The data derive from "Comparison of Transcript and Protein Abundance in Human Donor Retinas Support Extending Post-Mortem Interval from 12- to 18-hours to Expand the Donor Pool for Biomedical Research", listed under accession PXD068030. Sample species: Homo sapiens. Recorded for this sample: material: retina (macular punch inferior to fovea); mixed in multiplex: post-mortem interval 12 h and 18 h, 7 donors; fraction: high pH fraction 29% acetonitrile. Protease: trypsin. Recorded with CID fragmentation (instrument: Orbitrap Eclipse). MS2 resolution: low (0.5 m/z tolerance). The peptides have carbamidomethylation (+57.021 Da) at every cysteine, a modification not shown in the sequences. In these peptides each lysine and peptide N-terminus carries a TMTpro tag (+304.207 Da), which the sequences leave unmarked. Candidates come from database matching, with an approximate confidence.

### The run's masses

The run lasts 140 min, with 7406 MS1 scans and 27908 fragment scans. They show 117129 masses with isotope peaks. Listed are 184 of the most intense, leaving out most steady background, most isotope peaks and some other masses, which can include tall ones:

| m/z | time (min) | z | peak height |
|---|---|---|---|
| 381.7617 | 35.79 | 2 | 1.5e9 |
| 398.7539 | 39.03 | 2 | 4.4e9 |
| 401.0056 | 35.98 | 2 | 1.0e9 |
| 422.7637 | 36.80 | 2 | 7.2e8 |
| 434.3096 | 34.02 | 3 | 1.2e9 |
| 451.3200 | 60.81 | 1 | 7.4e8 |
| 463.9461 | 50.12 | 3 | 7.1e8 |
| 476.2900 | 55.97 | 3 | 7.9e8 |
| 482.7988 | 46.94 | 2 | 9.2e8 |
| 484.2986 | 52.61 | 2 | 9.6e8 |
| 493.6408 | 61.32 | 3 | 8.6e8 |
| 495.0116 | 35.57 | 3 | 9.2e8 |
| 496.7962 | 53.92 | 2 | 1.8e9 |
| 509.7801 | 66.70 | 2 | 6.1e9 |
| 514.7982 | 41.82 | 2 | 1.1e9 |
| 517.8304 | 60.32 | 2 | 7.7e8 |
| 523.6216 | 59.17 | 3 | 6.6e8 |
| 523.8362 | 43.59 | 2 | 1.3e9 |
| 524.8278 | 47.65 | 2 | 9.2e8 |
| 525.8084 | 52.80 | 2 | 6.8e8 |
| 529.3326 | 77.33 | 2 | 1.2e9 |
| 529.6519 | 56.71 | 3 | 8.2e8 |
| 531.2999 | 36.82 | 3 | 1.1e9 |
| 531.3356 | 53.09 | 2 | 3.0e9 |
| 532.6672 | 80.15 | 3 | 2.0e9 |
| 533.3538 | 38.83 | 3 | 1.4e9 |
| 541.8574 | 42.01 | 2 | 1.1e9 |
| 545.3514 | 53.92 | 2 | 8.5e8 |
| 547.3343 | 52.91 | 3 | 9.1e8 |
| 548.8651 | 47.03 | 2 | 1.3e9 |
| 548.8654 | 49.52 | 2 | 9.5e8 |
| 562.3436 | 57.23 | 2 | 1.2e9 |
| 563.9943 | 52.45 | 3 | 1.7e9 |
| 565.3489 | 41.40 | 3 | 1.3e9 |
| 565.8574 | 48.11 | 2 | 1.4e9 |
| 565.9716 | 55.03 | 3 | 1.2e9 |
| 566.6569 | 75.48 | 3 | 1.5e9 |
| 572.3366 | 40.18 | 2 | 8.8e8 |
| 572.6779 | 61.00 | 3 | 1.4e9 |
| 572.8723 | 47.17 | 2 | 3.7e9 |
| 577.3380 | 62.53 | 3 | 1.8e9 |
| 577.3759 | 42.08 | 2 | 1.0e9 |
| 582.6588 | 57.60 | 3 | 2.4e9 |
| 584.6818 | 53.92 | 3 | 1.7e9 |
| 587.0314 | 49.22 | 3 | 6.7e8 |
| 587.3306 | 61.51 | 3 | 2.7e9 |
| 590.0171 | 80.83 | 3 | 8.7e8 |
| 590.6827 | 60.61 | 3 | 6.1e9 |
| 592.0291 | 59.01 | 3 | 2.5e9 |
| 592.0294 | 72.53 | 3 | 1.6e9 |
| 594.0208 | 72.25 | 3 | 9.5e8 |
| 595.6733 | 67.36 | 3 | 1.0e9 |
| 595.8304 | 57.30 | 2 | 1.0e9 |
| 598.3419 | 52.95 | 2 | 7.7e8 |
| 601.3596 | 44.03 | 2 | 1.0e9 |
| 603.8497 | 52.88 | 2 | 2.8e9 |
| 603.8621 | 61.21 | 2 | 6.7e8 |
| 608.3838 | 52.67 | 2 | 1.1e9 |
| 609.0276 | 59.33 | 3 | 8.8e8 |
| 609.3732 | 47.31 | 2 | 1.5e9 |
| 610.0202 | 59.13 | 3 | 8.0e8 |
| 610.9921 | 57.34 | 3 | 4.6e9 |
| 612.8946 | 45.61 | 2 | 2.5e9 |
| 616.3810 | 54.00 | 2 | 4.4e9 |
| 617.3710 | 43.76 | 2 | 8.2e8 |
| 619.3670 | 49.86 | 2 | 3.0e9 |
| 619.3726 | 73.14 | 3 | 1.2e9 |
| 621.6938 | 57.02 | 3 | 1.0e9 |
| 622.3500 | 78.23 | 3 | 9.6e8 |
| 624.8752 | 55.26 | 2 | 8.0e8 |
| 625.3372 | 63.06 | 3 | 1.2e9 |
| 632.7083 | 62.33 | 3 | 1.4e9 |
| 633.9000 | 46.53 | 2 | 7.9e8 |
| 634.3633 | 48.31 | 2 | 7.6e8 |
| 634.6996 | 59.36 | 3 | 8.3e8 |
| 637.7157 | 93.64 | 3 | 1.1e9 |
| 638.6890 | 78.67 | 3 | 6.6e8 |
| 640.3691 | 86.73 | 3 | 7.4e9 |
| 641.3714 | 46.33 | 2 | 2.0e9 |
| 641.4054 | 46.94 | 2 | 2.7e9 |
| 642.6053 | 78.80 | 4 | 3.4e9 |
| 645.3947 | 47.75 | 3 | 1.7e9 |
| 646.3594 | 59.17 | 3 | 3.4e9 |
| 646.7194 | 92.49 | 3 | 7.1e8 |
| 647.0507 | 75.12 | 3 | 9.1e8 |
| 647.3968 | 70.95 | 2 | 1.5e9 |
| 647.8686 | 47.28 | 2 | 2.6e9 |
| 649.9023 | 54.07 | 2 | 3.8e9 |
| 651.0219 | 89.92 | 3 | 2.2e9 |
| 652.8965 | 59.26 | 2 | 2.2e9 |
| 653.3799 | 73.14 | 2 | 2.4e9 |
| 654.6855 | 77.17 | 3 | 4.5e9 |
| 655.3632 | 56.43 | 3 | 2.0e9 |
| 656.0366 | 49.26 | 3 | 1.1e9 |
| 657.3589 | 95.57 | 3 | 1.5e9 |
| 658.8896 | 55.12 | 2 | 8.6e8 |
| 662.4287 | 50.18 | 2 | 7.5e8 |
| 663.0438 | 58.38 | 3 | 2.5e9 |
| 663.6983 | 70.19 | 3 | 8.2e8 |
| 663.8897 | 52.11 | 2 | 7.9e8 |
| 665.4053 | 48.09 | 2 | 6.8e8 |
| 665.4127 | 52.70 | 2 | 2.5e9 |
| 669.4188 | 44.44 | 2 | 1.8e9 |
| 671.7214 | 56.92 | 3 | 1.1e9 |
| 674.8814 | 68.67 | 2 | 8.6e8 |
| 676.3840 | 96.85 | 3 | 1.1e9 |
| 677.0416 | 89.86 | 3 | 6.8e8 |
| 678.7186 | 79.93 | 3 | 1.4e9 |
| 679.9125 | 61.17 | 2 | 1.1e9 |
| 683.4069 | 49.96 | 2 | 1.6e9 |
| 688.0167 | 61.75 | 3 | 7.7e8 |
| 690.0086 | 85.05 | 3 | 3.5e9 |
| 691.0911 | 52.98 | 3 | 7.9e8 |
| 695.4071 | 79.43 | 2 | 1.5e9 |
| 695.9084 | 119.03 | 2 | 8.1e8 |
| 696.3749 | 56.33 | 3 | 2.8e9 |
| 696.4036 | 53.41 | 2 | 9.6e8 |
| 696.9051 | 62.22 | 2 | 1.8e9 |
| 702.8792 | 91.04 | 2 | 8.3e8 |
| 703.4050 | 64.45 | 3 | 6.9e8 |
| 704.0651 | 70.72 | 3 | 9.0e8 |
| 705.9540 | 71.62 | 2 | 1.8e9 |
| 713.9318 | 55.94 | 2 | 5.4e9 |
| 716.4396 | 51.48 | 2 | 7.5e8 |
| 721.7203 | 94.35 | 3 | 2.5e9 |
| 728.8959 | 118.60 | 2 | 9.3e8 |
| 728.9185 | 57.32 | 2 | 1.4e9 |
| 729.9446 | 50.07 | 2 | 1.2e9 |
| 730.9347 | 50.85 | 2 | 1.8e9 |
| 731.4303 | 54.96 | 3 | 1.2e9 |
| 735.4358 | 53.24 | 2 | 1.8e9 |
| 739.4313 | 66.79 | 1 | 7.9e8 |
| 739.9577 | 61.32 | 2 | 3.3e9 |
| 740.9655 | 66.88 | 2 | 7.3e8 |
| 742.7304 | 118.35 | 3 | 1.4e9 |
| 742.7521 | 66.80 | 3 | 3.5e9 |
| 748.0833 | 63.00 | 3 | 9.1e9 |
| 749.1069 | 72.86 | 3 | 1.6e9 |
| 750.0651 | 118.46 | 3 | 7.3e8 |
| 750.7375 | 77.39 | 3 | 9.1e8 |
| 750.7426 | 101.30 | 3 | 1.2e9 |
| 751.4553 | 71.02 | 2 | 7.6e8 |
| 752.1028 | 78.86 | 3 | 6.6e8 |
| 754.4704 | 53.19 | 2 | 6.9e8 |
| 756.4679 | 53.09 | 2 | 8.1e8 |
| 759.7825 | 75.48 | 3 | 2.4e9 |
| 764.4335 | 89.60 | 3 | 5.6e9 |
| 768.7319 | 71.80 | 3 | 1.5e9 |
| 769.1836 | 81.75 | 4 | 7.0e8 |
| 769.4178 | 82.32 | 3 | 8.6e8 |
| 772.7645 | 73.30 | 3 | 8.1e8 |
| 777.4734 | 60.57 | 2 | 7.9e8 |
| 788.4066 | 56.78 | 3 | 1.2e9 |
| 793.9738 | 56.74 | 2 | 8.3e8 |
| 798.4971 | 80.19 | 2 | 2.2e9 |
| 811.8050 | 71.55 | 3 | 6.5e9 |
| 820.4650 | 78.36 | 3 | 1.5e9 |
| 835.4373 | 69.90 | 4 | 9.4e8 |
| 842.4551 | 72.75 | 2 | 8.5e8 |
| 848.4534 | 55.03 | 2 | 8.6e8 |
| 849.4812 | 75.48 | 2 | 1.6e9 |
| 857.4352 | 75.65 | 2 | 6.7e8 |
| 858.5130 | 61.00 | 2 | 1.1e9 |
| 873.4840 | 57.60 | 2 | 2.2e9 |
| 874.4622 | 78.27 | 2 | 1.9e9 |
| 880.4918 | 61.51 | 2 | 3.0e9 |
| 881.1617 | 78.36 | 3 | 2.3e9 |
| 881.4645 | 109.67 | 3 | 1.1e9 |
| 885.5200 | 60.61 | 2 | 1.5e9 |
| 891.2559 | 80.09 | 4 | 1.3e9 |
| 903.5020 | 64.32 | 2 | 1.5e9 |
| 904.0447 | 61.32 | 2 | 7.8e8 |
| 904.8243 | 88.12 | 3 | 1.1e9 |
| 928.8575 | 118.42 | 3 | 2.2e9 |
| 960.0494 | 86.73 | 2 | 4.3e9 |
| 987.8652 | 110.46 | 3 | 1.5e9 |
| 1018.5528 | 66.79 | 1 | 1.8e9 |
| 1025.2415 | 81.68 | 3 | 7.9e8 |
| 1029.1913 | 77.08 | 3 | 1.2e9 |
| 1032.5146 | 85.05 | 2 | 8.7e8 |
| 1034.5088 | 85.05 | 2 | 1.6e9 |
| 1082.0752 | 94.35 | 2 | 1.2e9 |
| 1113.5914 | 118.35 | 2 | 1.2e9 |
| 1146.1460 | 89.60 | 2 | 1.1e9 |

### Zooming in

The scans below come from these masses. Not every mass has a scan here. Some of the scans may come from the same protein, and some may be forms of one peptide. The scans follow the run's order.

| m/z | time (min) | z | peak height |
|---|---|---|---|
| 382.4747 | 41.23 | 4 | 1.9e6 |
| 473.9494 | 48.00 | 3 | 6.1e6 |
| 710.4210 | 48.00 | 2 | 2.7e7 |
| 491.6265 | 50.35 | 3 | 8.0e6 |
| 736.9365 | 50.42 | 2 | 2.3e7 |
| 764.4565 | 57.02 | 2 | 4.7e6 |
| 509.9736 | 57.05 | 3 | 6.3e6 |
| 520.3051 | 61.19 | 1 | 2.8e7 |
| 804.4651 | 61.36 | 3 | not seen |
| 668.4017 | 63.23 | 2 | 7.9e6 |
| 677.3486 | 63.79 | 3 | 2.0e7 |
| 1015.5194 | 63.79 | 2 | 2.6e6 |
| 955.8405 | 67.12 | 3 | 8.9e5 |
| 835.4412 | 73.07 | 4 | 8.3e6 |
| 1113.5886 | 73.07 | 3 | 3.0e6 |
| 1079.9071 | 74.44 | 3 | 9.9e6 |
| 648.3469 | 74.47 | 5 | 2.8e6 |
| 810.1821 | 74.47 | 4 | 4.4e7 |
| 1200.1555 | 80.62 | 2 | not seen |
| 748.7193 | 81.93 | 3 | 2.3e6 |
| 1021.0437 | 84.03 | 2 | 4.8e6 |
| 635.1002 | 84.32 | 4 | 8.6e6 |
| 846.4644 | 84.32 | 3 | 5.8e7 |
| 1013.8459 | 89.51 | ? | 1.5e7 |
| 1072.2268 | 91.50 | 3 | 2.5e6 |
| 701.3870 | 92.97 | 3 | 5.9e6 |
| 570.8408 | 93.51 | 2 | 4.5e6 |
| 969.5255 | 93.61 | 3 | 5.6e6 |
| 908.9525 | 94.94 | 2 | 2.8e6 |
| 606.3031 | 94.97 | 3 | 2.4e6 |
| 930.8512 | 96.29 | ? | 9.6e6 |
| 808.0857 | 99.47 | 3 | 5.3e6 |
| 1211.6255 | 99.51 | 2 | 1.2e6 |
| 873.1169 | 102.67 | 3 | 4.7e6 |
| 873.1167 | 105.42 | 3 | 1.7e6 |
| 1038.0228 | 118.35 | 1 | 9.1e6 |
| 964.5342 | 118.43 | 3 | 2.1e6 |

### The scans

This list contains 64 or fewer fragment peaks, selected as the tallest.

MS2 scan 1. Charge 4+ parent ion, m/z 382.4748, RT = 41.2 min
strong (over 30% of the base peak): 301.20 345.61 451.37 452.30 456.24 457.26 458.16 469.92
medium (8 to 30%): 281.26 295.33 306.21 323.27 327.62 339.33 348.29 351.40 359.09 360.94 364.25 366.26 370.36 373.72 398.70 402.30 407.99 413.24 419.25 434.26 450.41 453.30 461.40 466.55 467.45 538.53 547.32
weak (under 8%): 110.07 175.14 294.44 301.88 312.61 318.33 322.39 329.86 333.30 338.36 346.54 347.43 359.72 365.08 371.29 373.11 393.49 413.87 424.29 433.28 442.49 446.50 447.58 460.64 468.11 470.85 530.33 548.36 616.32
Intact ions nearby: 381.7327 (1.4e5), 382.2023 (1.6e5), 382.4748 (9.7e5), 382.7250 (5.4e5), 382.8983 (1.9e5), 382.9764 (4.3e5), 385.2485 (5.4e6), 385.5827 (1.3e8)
Explained peaks: none
Potential peptides: unknown

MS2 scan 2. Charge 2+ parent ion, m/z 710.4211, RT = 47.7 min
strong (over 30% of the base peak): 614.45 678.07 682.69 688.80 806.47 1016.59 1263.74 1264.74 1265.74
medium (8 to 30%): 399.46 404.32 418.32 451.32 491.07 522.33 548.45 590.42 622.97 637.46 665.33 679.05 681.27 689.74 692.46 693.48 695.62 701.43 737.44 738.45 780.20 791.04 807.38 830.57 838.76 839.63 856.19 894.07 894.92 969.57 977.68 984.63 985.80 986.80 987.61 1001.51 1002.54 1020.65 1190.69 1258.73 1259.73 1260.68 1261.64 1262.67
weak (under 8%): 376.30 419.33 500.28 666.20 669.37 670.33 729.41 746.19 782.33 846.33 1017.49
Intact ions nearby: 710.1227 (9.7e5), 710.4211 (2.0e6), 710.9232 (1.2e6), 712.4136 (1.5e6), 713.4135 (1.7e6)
Explained peaks:
- 614.45: y(2)
- 806.47: b(5)
- 1016.59: y(6)
- 701.43: parent-H2O^2
- 830.57: y(4)
- 451.32: y(1)
- 404.32: b(1)
- 807.38: b(5) M+1
- 590.42: b(3)
- 969.57: b(6)
- 729.41: y(3)
- 376.30: a(1)
- 1017.49: y(6) M+1
Potential peptides:
* VSVTDYK (99%)
Protein: Adenylyltransferase and sulfurtransferase MOCS3 (MOCS3, O95396)

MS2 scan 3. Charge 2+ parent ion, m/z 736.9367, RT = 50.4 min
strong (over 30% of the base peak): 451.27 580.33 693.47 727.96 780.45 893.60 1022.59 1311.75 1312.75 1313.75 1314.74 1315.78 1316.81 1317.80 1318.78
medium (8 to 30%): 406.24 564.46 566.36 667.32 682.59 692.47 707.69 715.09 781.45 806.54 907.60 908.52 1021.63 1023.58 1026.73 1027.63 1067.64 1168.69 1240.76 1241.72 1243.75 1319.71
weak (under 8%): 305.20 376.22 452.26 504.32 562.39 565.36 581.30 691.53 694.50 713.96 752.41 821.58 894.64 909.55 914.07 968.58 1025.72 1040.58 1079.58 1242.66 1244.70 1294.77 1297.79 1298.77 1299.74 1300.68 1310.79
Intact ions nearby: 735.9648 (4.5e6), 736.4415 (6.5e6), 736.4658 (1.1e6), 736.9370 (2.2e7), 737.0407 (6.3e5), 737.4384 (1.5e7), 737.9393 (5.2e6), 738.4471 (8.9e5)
Explained peaks:
- 1022.59: b(6)
- 451.27: y(1)
- 893.60: b(5)
- 693.47: y(3)
- 780.45: b(4)
- 727.96: parent-H2O^2
- 580.33: y(2)
- 1067.64: y(6)
- 806.54: y(4)
- 667.32: b(3)
- 907.60: y(5)
- 406.24: b(1)
- 1023.58: b(6) M+1
- 908.52: y(5) M+1
- 781.45: b(4) M+1
- 566.36: b(2)
- 452.26: y(1) M+1
- 752.41: a(4)
- 894.64: b(5) M+1
- 694.50: y(3) M+1
- 562.39: y(2)-H2O
- 581.30: y(2) M+1
Potential peptides:
* TCTLLEK (99%)
Protein: Aspartyl/asparaginyl beta-hydroxylase (ASPH, Q12797)

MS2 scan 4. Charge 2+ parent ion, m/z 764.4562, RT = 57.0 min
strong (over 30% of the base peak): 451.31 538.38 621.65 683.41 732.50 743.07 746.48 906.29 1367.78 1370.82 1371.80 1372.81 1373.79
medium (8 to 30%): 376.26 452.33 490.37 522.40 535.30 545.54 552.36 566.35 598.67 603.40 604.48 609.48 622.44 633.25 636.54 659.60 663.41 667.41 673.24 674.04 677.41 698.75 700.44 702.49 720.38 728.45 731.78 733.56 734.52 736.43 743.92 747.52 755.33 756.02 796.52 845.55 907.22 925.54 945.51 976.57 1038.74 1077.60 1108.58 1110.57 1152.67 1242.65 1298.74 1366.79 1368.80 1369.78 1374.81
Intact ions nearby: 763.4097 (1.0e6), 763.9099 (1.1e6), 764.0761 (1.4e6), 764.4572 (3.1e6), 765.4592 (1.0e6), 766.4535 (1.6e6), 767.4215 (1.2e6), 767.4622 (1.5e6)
Explained peaks:
- 451.31: y(1)
- 732.50: b(4)
- 683.41: y(3)
- 845.55: b(5)
- 796.52: y(4)
- 976.57: b(6)
- 552.36: y(2)
- 755.33: parent-H2O^2
- 1152.67: y(7)
- 1077.60: b(7)
- 925.54: y(5)
- 603.40: b(3)
- 733.56: b(4) M+1
- 490.37: b(2)
- 376.26: b(1)
- 452.33: y(1) M+1
- 1038.74: y(6)
Potential peptides:
* ANLEIMTK (99%)
Protein: HLA class II histocompatibility antigen, DR alpha chain (HLA-DRA, P01903)

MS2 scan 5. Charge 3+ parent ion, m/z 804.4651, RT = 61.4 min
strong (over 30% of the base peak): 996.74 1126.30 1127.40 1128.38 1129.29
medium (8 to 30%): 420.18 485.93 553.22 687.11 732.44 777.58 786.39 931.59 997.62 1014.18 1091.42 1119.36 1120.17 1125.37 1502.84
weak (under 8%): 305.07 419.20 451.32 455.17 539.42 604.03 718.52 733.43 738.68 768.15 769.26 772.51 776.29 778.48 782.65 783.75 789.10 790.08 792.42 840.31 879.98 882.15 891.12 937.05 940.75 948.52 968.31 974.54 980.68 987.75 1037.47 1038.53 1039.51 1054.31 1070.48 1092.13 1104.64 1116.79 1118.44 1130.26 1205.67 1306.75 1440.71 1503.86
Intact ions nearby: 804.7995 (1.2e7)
Explained peaks:
- 996.74: y(16)^2
- 420.18: b(1)
- 732.44: y(6)
- 1502.84: y(14)
- 553.22: y(10)^2 or b(5)^2
- 1014.18: b(14)^2
- 1119.36: b(16)^2
- 931.59: b(13)-H2O^2 or y(8)-NH3
- 1104.64: y(10)
- 1306.75: y(12)
- 948.52: y(8)
- 891.12: b(12)^2
- 1205.67: y(11)
- 940.75: b(13)^2
- 968.31: y(15)^2
- 1503.86: y(14) M+1
- 733.43: y(6) M+1
Potential peptides:
* N(deam)GKPVTTGVSETVFLPR (98%)
Protein: HLA class II histocompatibility antigen, DR alpha chain (HLA-DRA, P01903)

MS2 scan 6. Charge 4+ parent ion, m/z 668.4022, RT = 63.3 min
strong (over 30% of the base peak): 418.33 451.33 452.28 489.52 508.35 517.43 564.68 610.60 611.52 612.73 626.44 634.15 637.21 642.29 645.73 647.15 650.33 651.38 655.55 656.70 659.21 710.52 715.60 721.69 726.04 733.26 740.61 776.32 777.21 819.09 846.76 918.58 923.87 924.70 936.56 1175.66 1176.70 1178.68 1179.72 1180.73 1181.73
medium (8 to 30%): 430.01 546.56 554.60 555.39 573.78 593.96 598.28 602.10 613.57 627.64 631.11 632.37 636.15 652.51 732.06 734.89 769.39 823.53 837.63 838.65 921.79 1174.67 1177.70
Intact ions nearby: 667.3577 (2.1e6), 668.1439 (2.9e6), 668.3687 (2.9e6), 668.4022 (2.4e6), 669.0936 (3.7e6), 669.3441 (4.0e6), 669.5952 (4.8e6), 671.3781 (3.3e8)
Explained peaks:
- 451.33: y(1)
- 918.58: y(12)^2
- 508.35: y(2)
- 846.76: y(10)^2
- 936.56: y(6)
- 819.09: b(10)^2
- 418.33: b(1)
- 452.28: y(1) M+1
- 489.52: y(8)^3
- 823.53: y(5)
- 837.63: y(10)-H2O^2
- 593.96: y(11)^3 or b(9)-H2O^2
Potential peptides:
* LESTVGSPEKPLSDLGK at M+1 (90%)
Protein: Histone acetyltransferase KAT8 (KAT8, Q9H7Z6)

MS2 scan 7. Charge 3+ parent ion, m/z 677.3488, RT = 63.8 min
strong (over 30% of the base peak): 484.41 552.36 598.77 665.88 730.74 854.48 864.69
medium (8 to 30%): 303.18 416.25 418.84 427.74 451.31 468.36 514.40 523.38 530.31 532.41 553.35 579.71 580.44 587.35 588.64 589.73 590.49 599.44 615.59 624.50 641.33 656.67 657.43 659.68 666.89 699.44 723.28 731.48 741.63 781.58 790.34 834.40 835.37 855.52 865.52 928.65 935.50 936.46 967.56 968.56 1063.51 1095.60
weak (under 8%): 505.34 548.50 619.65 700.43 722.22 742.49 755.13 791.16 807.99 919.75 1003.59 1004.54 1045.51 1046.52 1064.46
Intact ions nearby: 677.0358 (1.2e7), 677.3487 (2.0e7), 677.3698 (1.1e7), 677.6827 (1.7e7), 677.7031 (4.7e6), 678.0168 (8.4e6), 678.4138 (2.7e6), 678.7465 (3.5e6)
Explained peaks:
- 864.69: b(13)^2
- 484.41: b(6)^2
- 598.77: b(8)^2
- 854.48: b(5)
- 834.40: y(7)
- 967.56: b(6)
- 935.50: y(8)
- 855.52: b(5) M+1
- 587.35: y(5)
- 1095.60: b(7)
- 928.65: b(14)^2
- 523.38: y(9)-H2O^2
- 303.18: y(2)
- 936.46: y(8) M+1
- 968.56: b(6) M+1
- 1063.51: y(9)
- 530.31: y(4)
- 532.41: y(9)^2
- 468.36: y(8)^2
- 416.25: y(3)
- 835.37: y(7) M+1
- 548.50: b(7)^2
- 807.99: b(12)^2
- 1064.46: y(9) M+1
- 1046.52: y(9)-NH3
- 1045.51: y(9)-H2O
Potential peptides:
* DFSSIIQTCSGNIQR (99%)
Protein: Syntaxin-12 (STX12, Q86Y82)

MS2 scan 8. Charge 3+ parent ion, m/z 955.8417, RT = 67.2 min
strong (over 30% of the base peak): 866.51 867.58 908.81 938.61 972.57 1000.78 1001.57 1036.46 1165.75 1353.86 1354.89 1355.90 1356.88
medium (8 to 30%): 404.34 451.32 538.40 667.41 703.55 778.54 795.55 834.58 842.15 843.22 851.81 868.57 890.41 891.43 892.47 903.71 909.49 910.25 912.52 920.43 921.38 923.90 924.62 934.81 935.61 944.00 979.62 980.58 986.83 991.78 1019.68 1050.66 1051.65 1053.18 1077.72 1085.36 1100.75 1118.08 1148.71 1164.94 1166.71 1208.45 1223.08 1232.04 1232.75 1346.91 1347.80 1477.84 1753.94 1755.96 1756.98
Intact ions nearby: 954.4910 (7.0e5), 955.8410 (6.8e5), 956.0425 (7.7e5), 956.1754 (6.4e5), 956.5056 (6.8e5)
Explained peaks:
- 866.51: y(5)
- 1000.78: b(15)^2
- 908.81: b(13)^2
- 1036.46: b(16)^2
- 867.58: y(5) M+1
- 1165.75: y(8)
- 1166.71: y(8) M+1
- 1164.94: b(18)^2
- 795.55: y(4)
- 451.32: y(1)
- 667.41: y(3)
- 842.15: b(12)-H2O^2
- 703.55: b(3)
- 1232.04: y(19)^2
- 979.62: y(6)
- 538.40: y(2)
- 1148.71: y(8)-NH3
- 1050.66: y(7)
- 834.58: b(4)
- 980.58: y(6) M+1
- 404.34: b(1)
- 1208.45: b(19)^2
- 1051.65: y(7) M+1
- 778.54: y(4)-NH3
- 991.78: b(15)-H2O^2
Potential peptides:
* VWIMQNETGISHDAIAQESK (99%)
Protein: Zinc finger CCCH domain-containing protein 7A (ZC3H7A, Q8IWR0)

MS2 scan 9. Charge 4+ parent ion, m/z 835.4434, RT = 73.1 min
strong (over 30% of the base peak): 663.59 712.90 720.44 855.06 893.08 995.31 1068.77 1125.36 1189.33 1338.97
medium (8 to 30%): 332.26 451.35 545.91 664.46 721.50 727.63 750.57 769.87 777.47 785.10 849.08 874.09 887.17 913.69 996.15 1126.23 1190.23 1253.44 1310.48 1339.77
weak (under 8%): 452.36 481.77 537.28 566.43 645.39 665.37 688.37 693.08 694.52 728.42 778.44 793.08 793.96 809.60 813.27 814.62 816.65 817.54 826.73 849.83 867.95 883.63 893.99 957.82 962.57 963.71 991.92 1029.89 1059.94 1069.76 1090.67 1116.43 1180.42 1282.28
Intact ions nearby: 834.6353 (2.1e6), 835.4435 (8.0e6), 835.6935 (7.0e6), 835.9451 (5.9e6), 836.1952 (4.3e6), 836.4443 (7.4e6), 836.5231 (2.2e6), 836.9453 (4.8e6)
Explained peaks:
- 1125.36: b(13)^2
- 663.59: y(3)
- 1068.77: b(12)^2
- 1189.33: b(14)^2
- 995.31: b(11)^2
- 1338.97: b(18)^2
- 720.44: y(4)
- 777.47: y(5)
- 913.69: b(10)^2
- 664.46: y(3) M+1
- 1253.44: b(15)^2
- 451.35: y(1)
- 721.50: y(4) M+1
- 785.10: b(8)^2
- 332.26: y(3)^2
- 1310.48: b(17)^2
- 545.91: y(8)^2
- 778.44: y(5) M+1
- 566.43: y(2)
- 1090.67: y(8)
- 481.77: y(7)^2
- 817.54: y(6)-NH3
- 962.57: y(7)
- 645.39: y(3)-H2O
- 452.36: y(1) M+1
Potential peptides:
* TKIDCDNLEQYFIQQGGGPDK (99%)
Protein: ATP-dependent RNA helicase DDX1 (DDX1, Q92499)

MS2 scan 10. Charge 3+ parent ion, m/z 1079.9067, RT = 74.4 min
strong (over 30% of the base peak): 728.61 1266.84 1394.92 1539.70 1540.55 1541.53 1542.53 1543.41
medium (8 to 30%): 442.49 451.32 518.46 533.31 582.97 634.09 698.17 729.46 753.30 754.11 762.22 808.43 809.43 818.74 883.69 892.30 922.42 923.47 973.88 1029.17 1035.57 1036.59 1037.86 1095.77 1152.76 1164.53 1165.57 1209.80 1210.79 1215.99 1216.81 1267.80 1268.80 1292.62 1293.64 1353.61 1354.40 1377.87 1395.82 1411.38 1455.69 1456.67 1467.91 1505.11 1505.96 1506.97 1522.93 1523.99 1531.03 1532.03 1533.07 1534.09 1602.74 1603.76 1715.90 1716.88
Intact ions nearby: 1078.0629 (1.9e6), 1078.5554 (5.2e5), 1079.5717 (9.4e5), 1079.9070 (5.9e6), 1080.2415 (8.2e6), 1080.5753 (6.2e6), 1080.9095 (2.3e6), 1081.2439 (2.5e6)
Explained peaks:
- 728.61: b(9)^2
- 1266.84: y(7)
- 1394.92: y(8)
- 808.43: b(4)
- 1215.99: y(16)^2
- 1267.80: y(7) M+1
- 892.30: y(11)^2
- 634.09: y(7)^2
- 883.69: y(2)
- 442.49: y(2)^2
- 973.88: y(12)^2
- 1164.53: b(7)
- 1037.86: y(13)^2
- 1035.57: b(6)
- 1716.88: b(11) M+1
- 1292.62: b(8)
- 1165.57: b(7) M+1
- 922.42: b(5) or b(12)^2
- 762.22: y(9)^2
- 1293.64: b(8) M+1
- 818.74: y(10)^2
- 1715.90: b(11)
- 809.43: b(4) M+1
- 1209.80: y(6)
- 533.31: b(2)
- 698.17: y(8)^2
- 1377.87: y(8)-NH3
- 1455.69: b(9)
- 1522.93: y(9)
- 1523.99: y(9) M+1
- 1036.59: b(6) M+1
- 1395.82: y(8) M+1
- 1210.79: y(6) M+1
- 1095.77: y(4)
- 1152.76: y(5)
- 1602.74: b(10)
- 451.32: y(1)
Potential peptides:
* IDCDNLEQYFIQQGGGPDKK (99%)
Protein: ATP-dependent RNA helicase DDX1 (DDX1, Q92499)

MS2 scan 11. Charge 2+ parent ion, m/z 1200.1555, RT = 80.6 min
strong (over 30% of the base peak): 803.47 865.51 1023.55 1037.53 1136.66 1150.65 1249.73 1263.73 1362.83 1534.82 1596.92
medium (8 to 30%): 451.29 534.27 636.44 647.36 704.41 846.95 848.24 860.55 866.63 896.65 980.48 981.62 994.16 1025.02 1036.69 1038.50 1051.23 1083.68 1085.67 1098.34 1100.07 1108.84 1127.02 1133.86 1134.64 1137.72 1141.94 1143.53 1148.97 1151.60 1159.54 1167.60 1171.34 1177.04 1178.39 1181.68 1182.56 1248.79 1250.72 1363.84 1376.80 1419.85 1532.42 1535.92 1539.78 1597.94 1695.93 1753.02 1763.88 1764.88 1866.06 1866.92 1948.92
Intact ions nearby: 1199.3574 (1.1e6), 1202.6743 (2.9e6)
Explained peaks:
- 1037.53: y(7)
- 1362.83: b(10)
- 1136.66: b(8)
- 1596.92: y(12)
- 1249.73: b(9)
- 1150.65: y(8)
- 865.51: y(5)
- 1263.73: y(9)
- 803.47: b(5)
- 1023.55: b(7)
- 1534.82: b(12)
- 1866.06: y(15)
- 636.44: y(3)
- 1376.80: y(10)
- 534.27: b(2)
- 1038.50: y(7) M+1
- 1753.02: y(14)
- 1763.88: b(14)
- 451.29: y(1)
- 1948.92: b(16)
- 1250.72: b(9) M+1
- 647.36: b(3)
- 1137.72: b(8) M+1
- 1597.94: y(12) M+1
- 980.48: y(6)
- 1539.78: y(11)
- 1363.84: b(10) M+1
- 1695.93: y(13)
- 860.55: b(6)
- 704.41: b(4)
- 1419.85: b(11)
- 866.63: y(5) M+1
- 1535.92: b(12) M+1
- 1151.60: y(8) M+1
- 981.62: y(6) M+1
- 1764.88: b(14) M+1
- 1866.92: y(15) M+1
Potential peptides:
* NDLGVGYLLIGDNDNAK (99%)
Protein: Aspartyl/asparaginyl beta-hydroxylase (ASPH, Q12797)

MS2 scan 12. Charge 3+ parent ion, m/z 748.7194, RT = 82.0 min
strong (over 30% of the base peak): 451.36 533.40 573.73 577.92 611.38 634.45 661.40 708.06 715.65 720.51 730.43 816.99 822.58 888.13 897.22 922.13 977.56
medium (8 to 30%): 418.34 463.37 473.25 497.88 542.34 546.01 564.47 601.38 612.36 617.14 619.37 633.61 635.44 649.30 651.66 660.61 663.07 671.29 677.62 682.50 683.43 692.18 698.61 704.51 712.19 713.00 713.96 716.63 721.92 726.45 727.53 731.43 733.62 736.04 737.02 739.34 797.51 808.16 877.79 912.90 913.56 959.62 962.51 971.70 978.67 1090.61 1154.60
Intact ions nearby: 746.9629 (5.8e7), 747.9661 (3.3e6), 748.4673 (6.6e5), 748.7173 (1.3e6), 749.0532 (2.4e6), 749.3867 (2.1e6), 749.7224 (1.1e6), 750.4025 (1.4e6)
Explained peaks:
- 577.92: b(8)^2
- 730.43: y(6)-H2O
- 977.56: y(8)
- 634.45: b(9)^2
- 922.13: b(14)^2
- 822.58: b(12)^2
- 971.70: b(15)^2
- 731.43: y(6)-H2O M+1
- 1090.61: y(9)
- 617.14: y(11)^2
- 546.01: y(9)^2
- 1154.60: b(8)
- 978.67: y(8) M+1
- 601.38: y(5)
- 692.18: b(10)^2
- 473.25: y(4)
- 418.34: b(1)
- 660.61: y(12)^2
Potential peptides:
* LMNDFSAALN(deam)NFQAVQR (65%)
* LMNDFSAALNN(deam)FQAVQR (25%)
Protein: Syntaxin-12 (STX12, Q86Y82)

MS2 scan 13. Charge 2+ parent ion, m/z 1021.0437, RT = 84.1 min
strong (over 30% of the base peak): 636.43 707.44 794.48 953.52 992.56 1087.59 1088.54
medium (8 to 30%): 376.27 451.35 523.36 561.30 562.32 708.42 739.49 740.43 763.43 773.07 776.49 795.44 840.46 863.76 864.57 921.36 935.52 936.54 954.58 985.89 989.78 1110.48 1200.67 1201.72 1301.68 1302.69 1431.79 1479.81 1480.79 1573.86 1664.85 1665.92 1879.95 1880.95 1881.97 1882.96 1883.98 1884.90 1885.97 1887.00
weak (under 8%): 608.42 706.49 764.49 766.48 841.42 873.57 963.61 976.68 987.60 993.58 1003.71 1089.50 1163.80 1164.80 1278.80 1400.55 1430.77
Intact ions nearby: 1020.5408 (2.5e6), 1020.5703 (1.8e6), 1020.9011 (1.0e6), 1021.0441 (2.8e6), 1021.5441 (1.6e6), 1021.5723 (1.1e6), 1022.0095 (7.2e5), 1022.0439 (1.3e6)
Explained peaks:
- 1087.59: y(9)
- 953.52: b(6)
- 1088.54: y(9) M+1
- 561.30: y(4)
- 840.46: b(5)
- 954.58: b(6) M+1
- 739.49: b(4)
- 1479.81: b(11)
- 935.52: b(6)-H2O
- 1301.68: y(11)
- 376.27: b(1)
- 1302.69: y(11) M+1
- 1200.67: y(10)
- 1664.85: y(14)
- 763.43: y(6)
- 936.54: b(6)-H2O M+1
- 1480.79: b(11) M+1
- 740.43: b(4) M+1
- 562.32: y(4) M+1
- 1431.79: y(12) M+1
- 1201.72: y(10) M+1
- 841.42: b(5) M+1
- 1430.77: y(12)
Potential peptides:
* ASFETLPNISDLCLR at M+1 (99%)
Protein: Mitochondrial fission regulator 1-like (MTFR1L, Q9H019)

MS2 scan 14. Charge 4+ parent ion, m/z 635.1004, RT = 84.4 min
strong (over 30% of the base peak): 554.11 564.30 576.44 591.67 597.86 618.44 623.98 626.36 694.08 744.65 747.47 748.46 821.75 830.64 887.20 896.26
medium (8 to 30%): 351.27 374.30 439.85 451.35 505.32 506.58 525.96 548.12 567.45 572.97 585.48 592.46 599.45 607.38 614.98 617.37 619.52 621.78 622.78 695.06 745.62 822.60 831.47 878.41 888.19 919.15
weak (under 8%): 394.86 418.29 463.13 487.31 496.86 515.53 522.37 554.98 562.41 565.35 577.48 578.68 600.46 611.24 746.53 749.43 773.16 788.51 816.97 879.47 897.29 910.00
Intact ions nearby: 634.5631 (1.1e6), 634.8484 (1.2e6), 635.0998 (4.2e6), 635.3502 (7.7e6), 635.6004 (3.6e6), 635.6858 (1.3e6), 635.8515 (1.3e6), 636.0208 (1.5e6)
Explained peaks:
- 830.64: y(12)^2
- 564.30: y(2)
- 597.86: y(13)^3
- 747.47: b(4)
- 694.08: y(9)^2
- 554.11: y(12)^3
- 744.65: y(10)^2
- 896.26: y(13)^2
- 618.44: b(3)
- 623.98: b(9)-H2O^2
- 748.46: b(4) M+1
- 576.44: b(8)^2
- 451.35: y(1)
- 572.97: y(7)^2
- 878.41: b(5)
- 567.45: b(8)-H2O^2
- 351.27: y(3)^2
- 919.15: b(14)^2
- 619.52: b(3) M+1
- 505.32: b(2)
- 879.47: b(5) M+1
- 773.16: y(11)^2
- 487.31: b(2)-H2O
- 394.86: y(4)^2
- 418.29: b(1)
- 788.51: y(4)
- 565.35: y(2) M+1
- 910.00: b(14)-H2O^2
Potential peptides:
* ISIEMN(deam)GTLEDQLSHLK (90%)
Protein: Alpha-actinin-4 (ACTN4, O43707)

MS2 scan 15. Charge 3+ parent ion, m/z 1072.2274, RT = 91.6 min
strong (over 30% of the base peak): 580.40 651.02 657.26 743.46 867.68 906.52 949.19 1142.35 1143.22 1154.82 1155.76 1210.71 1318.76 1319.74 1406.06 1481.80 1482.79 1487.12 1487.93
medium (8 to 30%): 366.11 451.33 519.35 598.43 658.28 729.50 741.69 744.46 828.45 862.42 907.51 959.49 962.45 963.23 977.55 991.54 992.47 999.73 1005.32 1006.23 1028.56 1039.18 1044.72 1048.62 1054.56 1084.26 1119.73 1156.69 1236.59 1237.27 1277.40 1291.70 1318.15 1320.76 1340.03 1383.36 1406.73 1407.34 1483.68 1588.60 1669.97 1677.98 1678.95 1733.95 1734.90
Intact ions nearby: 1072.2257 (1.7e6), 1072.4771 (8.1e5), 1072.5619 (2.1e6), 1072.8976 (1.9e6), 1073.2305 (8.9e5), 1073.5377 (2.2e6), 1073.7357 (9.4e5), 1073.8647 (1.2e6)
Explained peaks:
- 1318.76: b(10)
- 1481.80: b(11)
- 743.46: y(3)
- 906.52: y(4)
- 1482.79: b(11) M+1
- 949.19: y(13)^2
- 867.68: y(12)^2
- 1319.74: b(10) M+1
- 580.40: y(2)
- 451.33: y(1)
- 977.55: y(5)
- 519.35: b(2)
- 1291.70: y(8)
- 1048.62: y(6)
- 1677.98: b(13)
- 1733.95: y(12)
- 598.43: b(3)-H2O
- 1119.73: b(18)^2
- 741.69: b(11)^2
- 1084.26: b(17)^2
- 1734.90: y(12) M+1
- 907.51: y(4) M+1
- 744.46: y(3) M+1
- 1236.59: b(20)^2
- 1678.95: b(13) M+1
- 959.49: y(5)-H2O
- 729.50: b(4)
- 1318.15: b(21)^2
- 962.45: b(15)^2
Potential peptides:
* TIPLGGDCTVYPVFVNEAAYYEK (99%)
Protein: Aspartoacylase (ASPA, P45381)

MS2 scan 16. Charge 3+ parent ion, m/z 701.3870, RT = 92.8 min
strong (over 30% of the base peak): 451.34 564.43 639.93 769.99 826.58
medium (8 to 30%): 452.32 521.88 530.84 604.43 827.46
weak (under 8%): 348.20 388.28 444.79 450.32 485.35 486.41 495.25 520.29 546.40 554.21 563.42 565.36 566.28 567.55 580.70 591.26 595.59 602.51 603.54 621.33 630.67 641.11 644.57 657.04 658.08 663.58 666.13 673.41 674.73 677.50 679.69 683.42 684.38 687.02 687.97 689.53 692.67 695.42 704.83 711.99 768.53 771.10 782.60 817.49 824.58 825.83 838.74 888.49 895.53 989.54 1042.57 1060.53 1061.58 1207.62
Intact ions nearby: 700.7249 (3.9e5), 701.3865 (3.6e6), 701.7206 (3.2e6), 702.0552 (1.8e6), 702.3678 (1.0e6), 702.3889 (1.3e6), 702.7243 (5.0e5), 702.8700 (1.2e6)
Explained peaks:
- 826.58: b(13)^2
- 769.99: b(12)^2
- 451.34: y(1)
- 639.93: b(10)^2
- 564.43: y(2)
- 604.43: b(9)^2
- 521.88: y(6)^2 or b(8)-H2O^2
- 530.84: b(8)^2
- 452.32: y(1) M+1
- 1060.53: b(8)
- 817.49: b(5)
- 824.58: y(4)
- 565.36: y(2) M+1
- 888.49: b(6)
- 989.54: b(7)
- 895.53: y(5)
- 348.20: y(3)^2
- 1061.58: b(8) M+1
- 621.33: b(3)
- 546.40: y(2)-H2O
- 1207.62: b(9)
Potential peptides:
* SNDPVATAFAEMLK (99%)
Protein: Tropomodulin-3 (TMOD3, Q9NYL9)

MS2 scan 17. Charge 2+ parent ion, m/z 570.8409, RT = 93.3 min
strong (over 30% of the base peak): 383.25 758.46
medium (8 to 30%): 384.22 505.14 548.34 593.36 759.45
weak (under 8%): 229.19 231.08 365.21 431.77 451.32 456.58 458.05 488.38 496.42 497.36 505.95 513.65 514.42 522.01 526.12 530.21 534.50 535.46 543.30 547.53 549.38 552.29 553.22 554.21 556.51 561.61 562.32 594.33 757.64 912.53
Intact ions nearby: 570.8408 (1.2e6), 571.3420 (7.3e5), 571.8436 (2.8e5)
Explained peaks:
- 758.46: b(4)
- 383.25: y(4)
- 759.45: b(4) M+1
- 548.34: b(2)
- 593.36: y(6)
- 384.22: y(4) M+1
- 912.53: b(6)
- 229.19: y(2)
- 594.33: y(6) M+1
- 549.38: b(2) M+1
Potential peptides:
* GWPLPGPL (99%)
Protein: Lipase maturation factor 1 (LMF1, Q96S06)

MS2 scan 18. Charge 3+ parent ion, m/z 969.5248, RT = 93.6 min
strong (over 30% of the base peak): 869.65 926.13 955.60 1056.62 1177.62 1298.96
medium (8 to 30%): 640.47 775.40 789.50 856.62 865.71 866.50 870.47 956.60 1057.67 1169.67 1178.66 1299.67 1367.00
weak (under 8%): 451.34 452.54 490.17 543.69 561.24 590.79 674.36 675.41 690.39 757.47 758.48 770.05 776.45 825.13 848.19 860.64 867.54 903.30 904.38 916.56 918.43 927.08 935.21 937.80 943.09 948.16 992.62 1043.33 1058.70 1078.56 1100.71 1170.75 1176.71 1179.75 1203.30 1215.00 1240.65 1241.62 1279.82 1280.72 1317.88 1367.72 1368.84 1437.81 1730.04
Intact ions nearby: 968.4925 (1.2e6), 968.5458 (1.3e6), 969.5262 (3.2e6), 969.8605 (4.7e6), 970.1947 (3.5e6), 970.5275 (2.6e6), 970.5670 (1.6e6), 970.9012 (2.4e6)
Explained peaks:
- 869.65: b(13)^2
- 1177.62: b(8)
- 955.60: y(9)
- 926.13: b(14)^2
- 1056.62: y(10)
- 865.71: y(16)^2
- 1178.66: b(8) M+1
- 956.60: y(9) M+1
- 1367.00: b(23)^2
- 1057.67: y(10) M+1
- 1169.67: y(11)
- 789.50: b(5)
- 856.62: y(16)-H2O^2
- 1170.75: y(11) M+1
- 1078.56: b(7)
- 690.39: b(4)
- 1203.30: b(20)^2
- 918.43: b(6)
- 1240.65: y(12)
- 1730.04: y(16)
- 1437.81: b(10)
- 860.64: b(13)-H2O^2
- 1241.62: y(12) M+1
Potential peptides:
* LNSAVECVPYTQALTPATALDLVR (90%)
Protein: Adenylyltransferase and sulfurtransferase MOCS3 (MOCS3, O95396)

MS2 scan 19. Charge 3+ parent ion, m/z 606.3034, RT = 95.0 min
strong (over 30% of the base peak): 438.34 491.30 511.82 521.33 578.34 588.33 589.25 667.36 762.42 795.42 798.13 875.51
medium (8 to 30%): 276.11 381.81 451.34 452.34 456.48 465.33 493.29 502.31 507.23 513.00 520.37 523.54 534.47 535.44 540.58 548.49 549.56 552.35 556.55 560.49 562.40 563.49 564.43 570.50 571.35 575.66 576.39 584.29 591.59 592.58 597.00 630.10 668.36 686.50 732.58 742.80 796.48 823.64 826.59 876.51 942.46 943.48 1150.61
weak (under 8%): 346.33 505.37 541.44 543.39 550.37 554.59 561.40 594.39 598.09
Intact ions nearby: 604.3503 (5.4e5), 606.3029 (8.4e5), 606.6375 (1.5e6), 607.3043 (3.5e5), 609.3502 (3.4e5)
Explained peaks:
- 511.82: b(6)^2
- 667.36: y(6)
- 438.34: b(5)^2
- 875.51: b(5)
- 795.42: y(7)
- 798.13: b(11)^2
- 762.42: b(4)
- 942.46: y(8)
- 732.58: b(10)-H2O^2
- 668.36: y(6) M+1
- 562.40: b(2)
- 826.59: b(12)^2
- 1150.61: b(7)
- 876.51: b(5) M+1
- 943.48: y(8) M+1
- 465.33: b(1)
- 796.48: y(7) M+1
- 346.33: b(3)^2
Potential peptides:
* CPEALFQPSFLGM(ox) (99%)
Protein: Actin, cytoplasmic 2 (ACTG1, P63261) (or a close relative)

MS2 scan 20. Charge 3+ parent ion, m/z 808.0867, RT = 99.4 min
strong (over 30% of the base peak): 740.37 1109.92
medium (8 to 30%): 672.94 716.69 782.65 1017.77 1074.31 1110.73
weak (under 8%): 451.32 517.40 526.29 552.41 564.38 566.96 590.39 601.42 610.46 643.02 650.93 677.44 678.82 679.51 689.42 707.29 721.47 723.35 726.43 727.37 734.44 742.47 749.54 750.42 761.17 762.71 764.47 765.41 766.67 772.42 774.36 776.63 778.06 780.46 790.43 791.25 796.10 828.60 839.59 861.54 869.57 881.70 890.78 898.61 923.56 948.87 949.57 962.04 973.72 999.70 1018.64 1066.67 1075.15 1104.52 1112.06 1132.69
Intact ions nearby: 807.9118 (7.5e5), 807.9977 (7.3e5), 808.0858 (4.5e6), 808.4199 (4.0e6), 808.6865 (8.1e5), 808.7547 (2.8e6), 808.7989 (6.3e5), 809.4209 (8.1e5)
Explained peaks:
- 1109.92: b(18)^2
- 1017.77: b(16)^2
- 1074.31: b(17)^2
- 898.61: b(14)^2
- 650.93: b(10)-H2O^2
- 780.46: y(14)^2
Potential peptides:
* LGCEVLGVSVDSQFTHLAW (99%)
Protein: Peroxiredoxin-2 (PRDX2, P32119)

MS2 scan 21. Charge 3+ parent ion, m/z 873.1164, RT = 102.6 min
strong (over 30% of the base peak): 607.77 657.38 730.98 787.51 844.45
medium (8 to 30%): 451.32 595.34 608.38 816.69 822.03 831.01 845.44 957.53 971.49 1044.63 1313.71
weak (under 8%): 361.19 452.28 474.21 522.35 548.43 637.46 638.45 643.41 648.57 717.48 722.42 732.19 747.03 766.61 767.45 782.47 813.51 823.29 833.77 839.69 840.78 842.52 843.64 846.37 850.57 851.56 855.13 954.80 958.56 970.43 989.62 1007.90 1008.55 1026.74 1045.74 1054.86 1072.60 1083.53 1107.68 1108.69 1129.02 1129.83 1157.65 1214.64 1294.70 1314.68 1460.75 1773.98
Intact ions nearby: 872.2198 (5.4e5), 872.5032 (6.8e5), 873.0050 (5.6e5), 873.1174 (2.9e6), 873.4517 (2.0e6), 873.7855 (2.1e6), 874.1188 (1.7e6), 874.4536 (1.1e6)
Explained peaks:
- 844.45: y(7)
- 657.38: b(9)^2
- 730.98: b(10)^2
- 607.77: b(8)^2
- 787.51: b(11)^2
- 845.44: y(7) M+1
- 831.01: b(12)^2
- 1044.63: y(9)
- 822.03: b(12)-H2O^2
- 957.53: y(8)
- 1313.71: b(9)
- 971.49: b(6)
- 842.52: b(5)
- 1045.74: y(9) M+1
- 1214.64: b(8)
- 1072.60: b(16)^2
- 1314.68: b(9) M+1
- 958.56: y(8) M+1
- 474.21: y(4)
- 1773.98: b(13)
- 843.64: b(5) M+1
- 361.19: y(3)
- 1157.65: y(10)
- 1460.75: b(10)
Potential peptides:
* GM(ox)YGIENEVFLSLPCILN(deam)AR (90%)
Protein: L-lactate dehydrogenase B chain (LDHB, P07195)

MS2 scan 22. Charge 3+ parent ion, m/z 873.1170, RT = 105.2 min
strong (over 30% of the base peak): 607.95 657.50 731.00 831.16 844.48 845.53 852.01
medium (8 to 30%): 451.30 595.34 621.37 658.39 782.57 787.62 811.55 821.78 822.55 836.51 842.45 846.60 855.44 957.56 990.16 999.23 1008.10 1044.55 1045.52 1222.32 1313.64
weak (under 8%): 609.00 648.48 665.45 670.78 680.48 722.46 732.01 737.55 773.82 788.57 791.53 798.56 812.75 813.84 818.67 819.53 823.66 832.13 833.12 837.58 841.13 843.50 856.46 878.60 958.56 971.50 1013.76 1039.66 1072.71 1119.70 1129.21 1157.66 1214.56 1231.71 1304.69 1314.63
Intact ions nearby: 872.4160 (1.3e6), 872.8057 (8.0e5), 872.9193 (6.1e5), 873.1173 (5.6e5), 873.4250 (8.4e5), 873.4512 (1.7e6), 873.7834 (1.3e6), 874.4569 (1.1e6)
The same precursor as scan 21, but 3 min later. The peaks in common include that scan's b(10)^2, b(11)^2, b(12)^2, b(16)^2, y(7), y(8), y(9) and y(10).
Explained peaks:
- 844.48: y(7)
- 657.50: b(9)^2
- 731.00: b(10)^2
- 607.95: b(8)^2
- 845.53: y(7) M+1
- 831.16: b(12)^2
- 787.62: b(11)^2
- 957.56: y(8)
- 1044.55: y(9)
- 1313.64: b(9)
- 1222.32: b(19)^2
- 842.45: b(5)
- 1045.52: y(9) M+1
- 1072.71: b(16)^2
- 971.50: b(6)
- 1157.66: y(10)
- 958.56: y(8) M+1
- 1304.69: y(11)
- 1314.63: b(9) M+1
- 1214.56: b(8)
- 843.50: b(5) M+1
Potential peptides:
* GM(ox)YGIENEVFLSLPCILN(deam)AR (80%)
Protein: L-lactate dehydrogenase B chain (LDHB, P07195), if the peptide is right

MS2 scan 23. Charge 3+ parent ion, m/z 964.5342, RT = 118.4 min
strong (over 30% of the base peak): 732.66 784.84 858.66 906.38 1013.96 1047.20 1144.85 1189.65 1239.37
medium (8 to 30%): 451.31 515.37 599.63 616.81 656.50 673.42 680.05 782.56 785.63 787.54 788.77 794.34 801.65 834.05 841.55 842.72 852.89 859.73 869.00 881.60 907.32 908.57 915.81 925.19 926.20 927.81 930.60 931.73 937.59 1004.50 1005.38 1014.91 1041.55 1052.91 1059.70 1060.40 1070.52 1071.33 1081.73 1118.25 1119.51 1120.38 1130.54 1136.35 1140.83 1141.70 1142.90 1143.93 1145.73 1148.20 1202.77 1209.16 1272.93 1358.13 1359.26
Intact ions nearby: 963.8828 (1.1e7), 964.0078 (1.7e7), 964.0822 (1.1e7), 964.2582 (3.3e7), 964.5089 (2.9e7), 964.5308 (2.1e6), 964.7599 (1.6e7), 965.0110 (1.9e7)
Explained peaks:
- 1144.85: b(19)-H2O^2
- 1359.26: b(23)^2
- 1118.25: b(18)^2
- 925.19: b(14)^2
- 782.56: y(14)^2
- 930.60: b(6) or y(9)
- 515.37: y(4)
- 801.65: b(5) or y(8)
Potential peptides:
* IVVQGEPGDEFFIILEGSAAVLQR (45%)
Protein: cAMP-dependent protein kinase type I-alpha regulatory subunit (PRKAR1A, P10644), if the peptide is right

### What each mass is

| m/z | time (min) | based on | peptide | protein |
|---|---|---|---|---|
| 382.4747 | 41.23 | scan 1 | unknown | - |
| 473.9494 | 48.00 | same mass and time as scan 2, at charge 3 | VSVTDYK | MOCS3 |
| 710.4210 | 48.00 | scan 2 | VSVTDYK | MOCS3 |
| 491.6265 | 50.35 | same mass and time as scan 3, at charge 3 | TCTLLEK | ASPH |
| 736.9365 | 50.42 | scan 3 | TCTLLEK | ASPH |
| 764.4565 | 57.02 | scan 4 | ANLEIMTK | HLA-DRA |
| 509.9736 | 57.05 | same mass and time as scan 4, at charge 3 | ANLEIMTK | HLA-DRA |
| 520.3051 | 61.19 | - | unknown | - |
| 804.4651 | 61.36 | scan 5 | N(deam)GKPVTTGVSETVFLPR | HLA-DRA |
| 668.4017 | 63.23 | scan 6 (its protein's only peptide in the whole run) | LESTVGSPEKPLSDLGK at M+1 | KAT8 (rests on one peptide) |
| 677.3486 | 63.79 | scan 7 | DFSSIIQTCSGNIQR | STX12 |
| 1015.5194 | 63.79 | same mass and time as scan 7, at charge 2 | DFSSIIQTCSGNIQR | STX12 |
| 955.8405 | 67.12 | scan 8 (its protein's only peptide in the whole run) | VWIMQNETGISHDAIAQESK | ZC3H7A (rests on one peptide) |
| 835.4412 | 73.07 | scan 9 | TKIDCDNLEQYFIQQGGGPDK | DDX1 |
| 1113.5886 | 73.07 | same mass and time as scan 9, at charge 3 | TKIDCDNLEQYFIQQGGGPDK | DDX1 |
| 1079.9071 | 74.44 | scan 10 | IDCDNLEQYFIQQGGGPDKK | DDX1 |
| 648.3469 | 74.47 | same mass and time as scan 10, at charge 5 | IDCDNLEQYFIQQGGGPDKK | DDX1 |
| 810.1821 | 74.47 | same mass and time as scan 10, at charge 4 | IDCDNLEQYFIQQGGGPDKK | DDX1 |
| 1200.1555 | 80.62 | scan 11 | NDLGVGYLLIGDNDNAK | ASPH |
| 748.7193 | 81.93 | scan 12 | LMNDFSAALN(deam)NFQAVQR (site uncertain) | STX12 |
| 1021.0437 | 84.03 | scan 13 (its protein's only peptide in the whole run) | ASFETLPNISDLCLR at M+1 | MTFR1L (rests on one peptide) |
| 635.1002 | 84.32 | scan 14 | ISIEMN(deam)GTLEDQLSHLK | ACTN4 |
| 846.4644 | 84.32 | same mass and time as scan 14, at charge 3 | ISIEMN(deam)GTLEDQLSHLK | ACTN4 |
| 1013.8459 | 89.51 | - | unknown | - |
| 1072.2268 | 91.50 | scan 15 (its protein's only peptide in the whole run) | TIPLGGDCTVYPVFVNEAAYYEK | ASPA (rests on one peptide) |
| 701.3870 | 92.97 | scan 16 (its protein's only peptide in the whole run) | SNDPVATAFAEMLK | TMOD3 (rests on one peptide) |
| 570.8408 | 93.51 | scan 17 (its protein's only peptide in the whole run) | GWPLPGPL | LMF1 (rests on one peptide) |
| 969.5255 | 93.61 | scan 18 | LNSAVECVPYTQALTPATALDLVR | MOCS3 |
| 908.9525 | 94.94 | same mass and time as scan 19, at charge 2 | CPEALFQPSFLGM(ox) | ACTG1 (or a close relative) |
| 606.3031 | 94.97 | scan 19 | CPEALFQPSFLGM(ox) | ACTG1 (or a close relative) |
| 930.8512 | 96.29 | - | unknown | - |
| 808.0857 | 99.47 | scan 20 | LGCEVLGVSVDSQFTHLAW | PRDX2 |
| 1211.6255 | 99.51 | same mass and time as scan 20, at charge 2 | LGCEVLGVSVDSQFTHLAW | PRDX2 |
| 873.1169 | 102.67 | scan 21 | GM(ox)YGIENEVFLSLPCILN(deam)AR | LDHB |
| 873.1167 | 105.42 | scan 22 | GM(ox)YGIENEVFLSLPCILN(deam)AR (uncertain) | LDHB, if the peptide is right |
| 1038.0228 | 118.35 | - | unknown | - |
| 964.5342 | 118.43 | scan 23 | IVVQGEPGDEFFIILEGSAAVLQR (only a guess) | PRKAR1A, if the peptide is right |

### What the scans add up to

- Scans 2 and 18: 2 peptides of Adenylyltransferase and sulfurtransferase MOCS3 (MOCS3, O95396). These scans cover residues 148-171 and 336-342 of its 460 residues.
- Scans 3 and 11: 2 peptides of Aspartyl/asparaginyl beta-hydroxylase (ASPH, Q12797). These scans cover residues 458-474 and 647-653 of its 758 residues.
- Scans 4 and 5: 2 peptides of HLA class II histocompatibility antigen, DR alpha chain (HLA-DRA, P01903). These scans cover residues 93-100 and 149-165 of its 254 residues.
- Scans 7 and 12: 2 peptides of Syntaxin-12 (STX12, Q86Y82). These scans cover residues 21-35 and 106-122 of its 276 residues.
- Scans 9 and 10: 2 peptides of ATP-dependent RNA helicase DDX1 (DDX1, Q92499). These scans cover residues 515-536 of its 740 residues.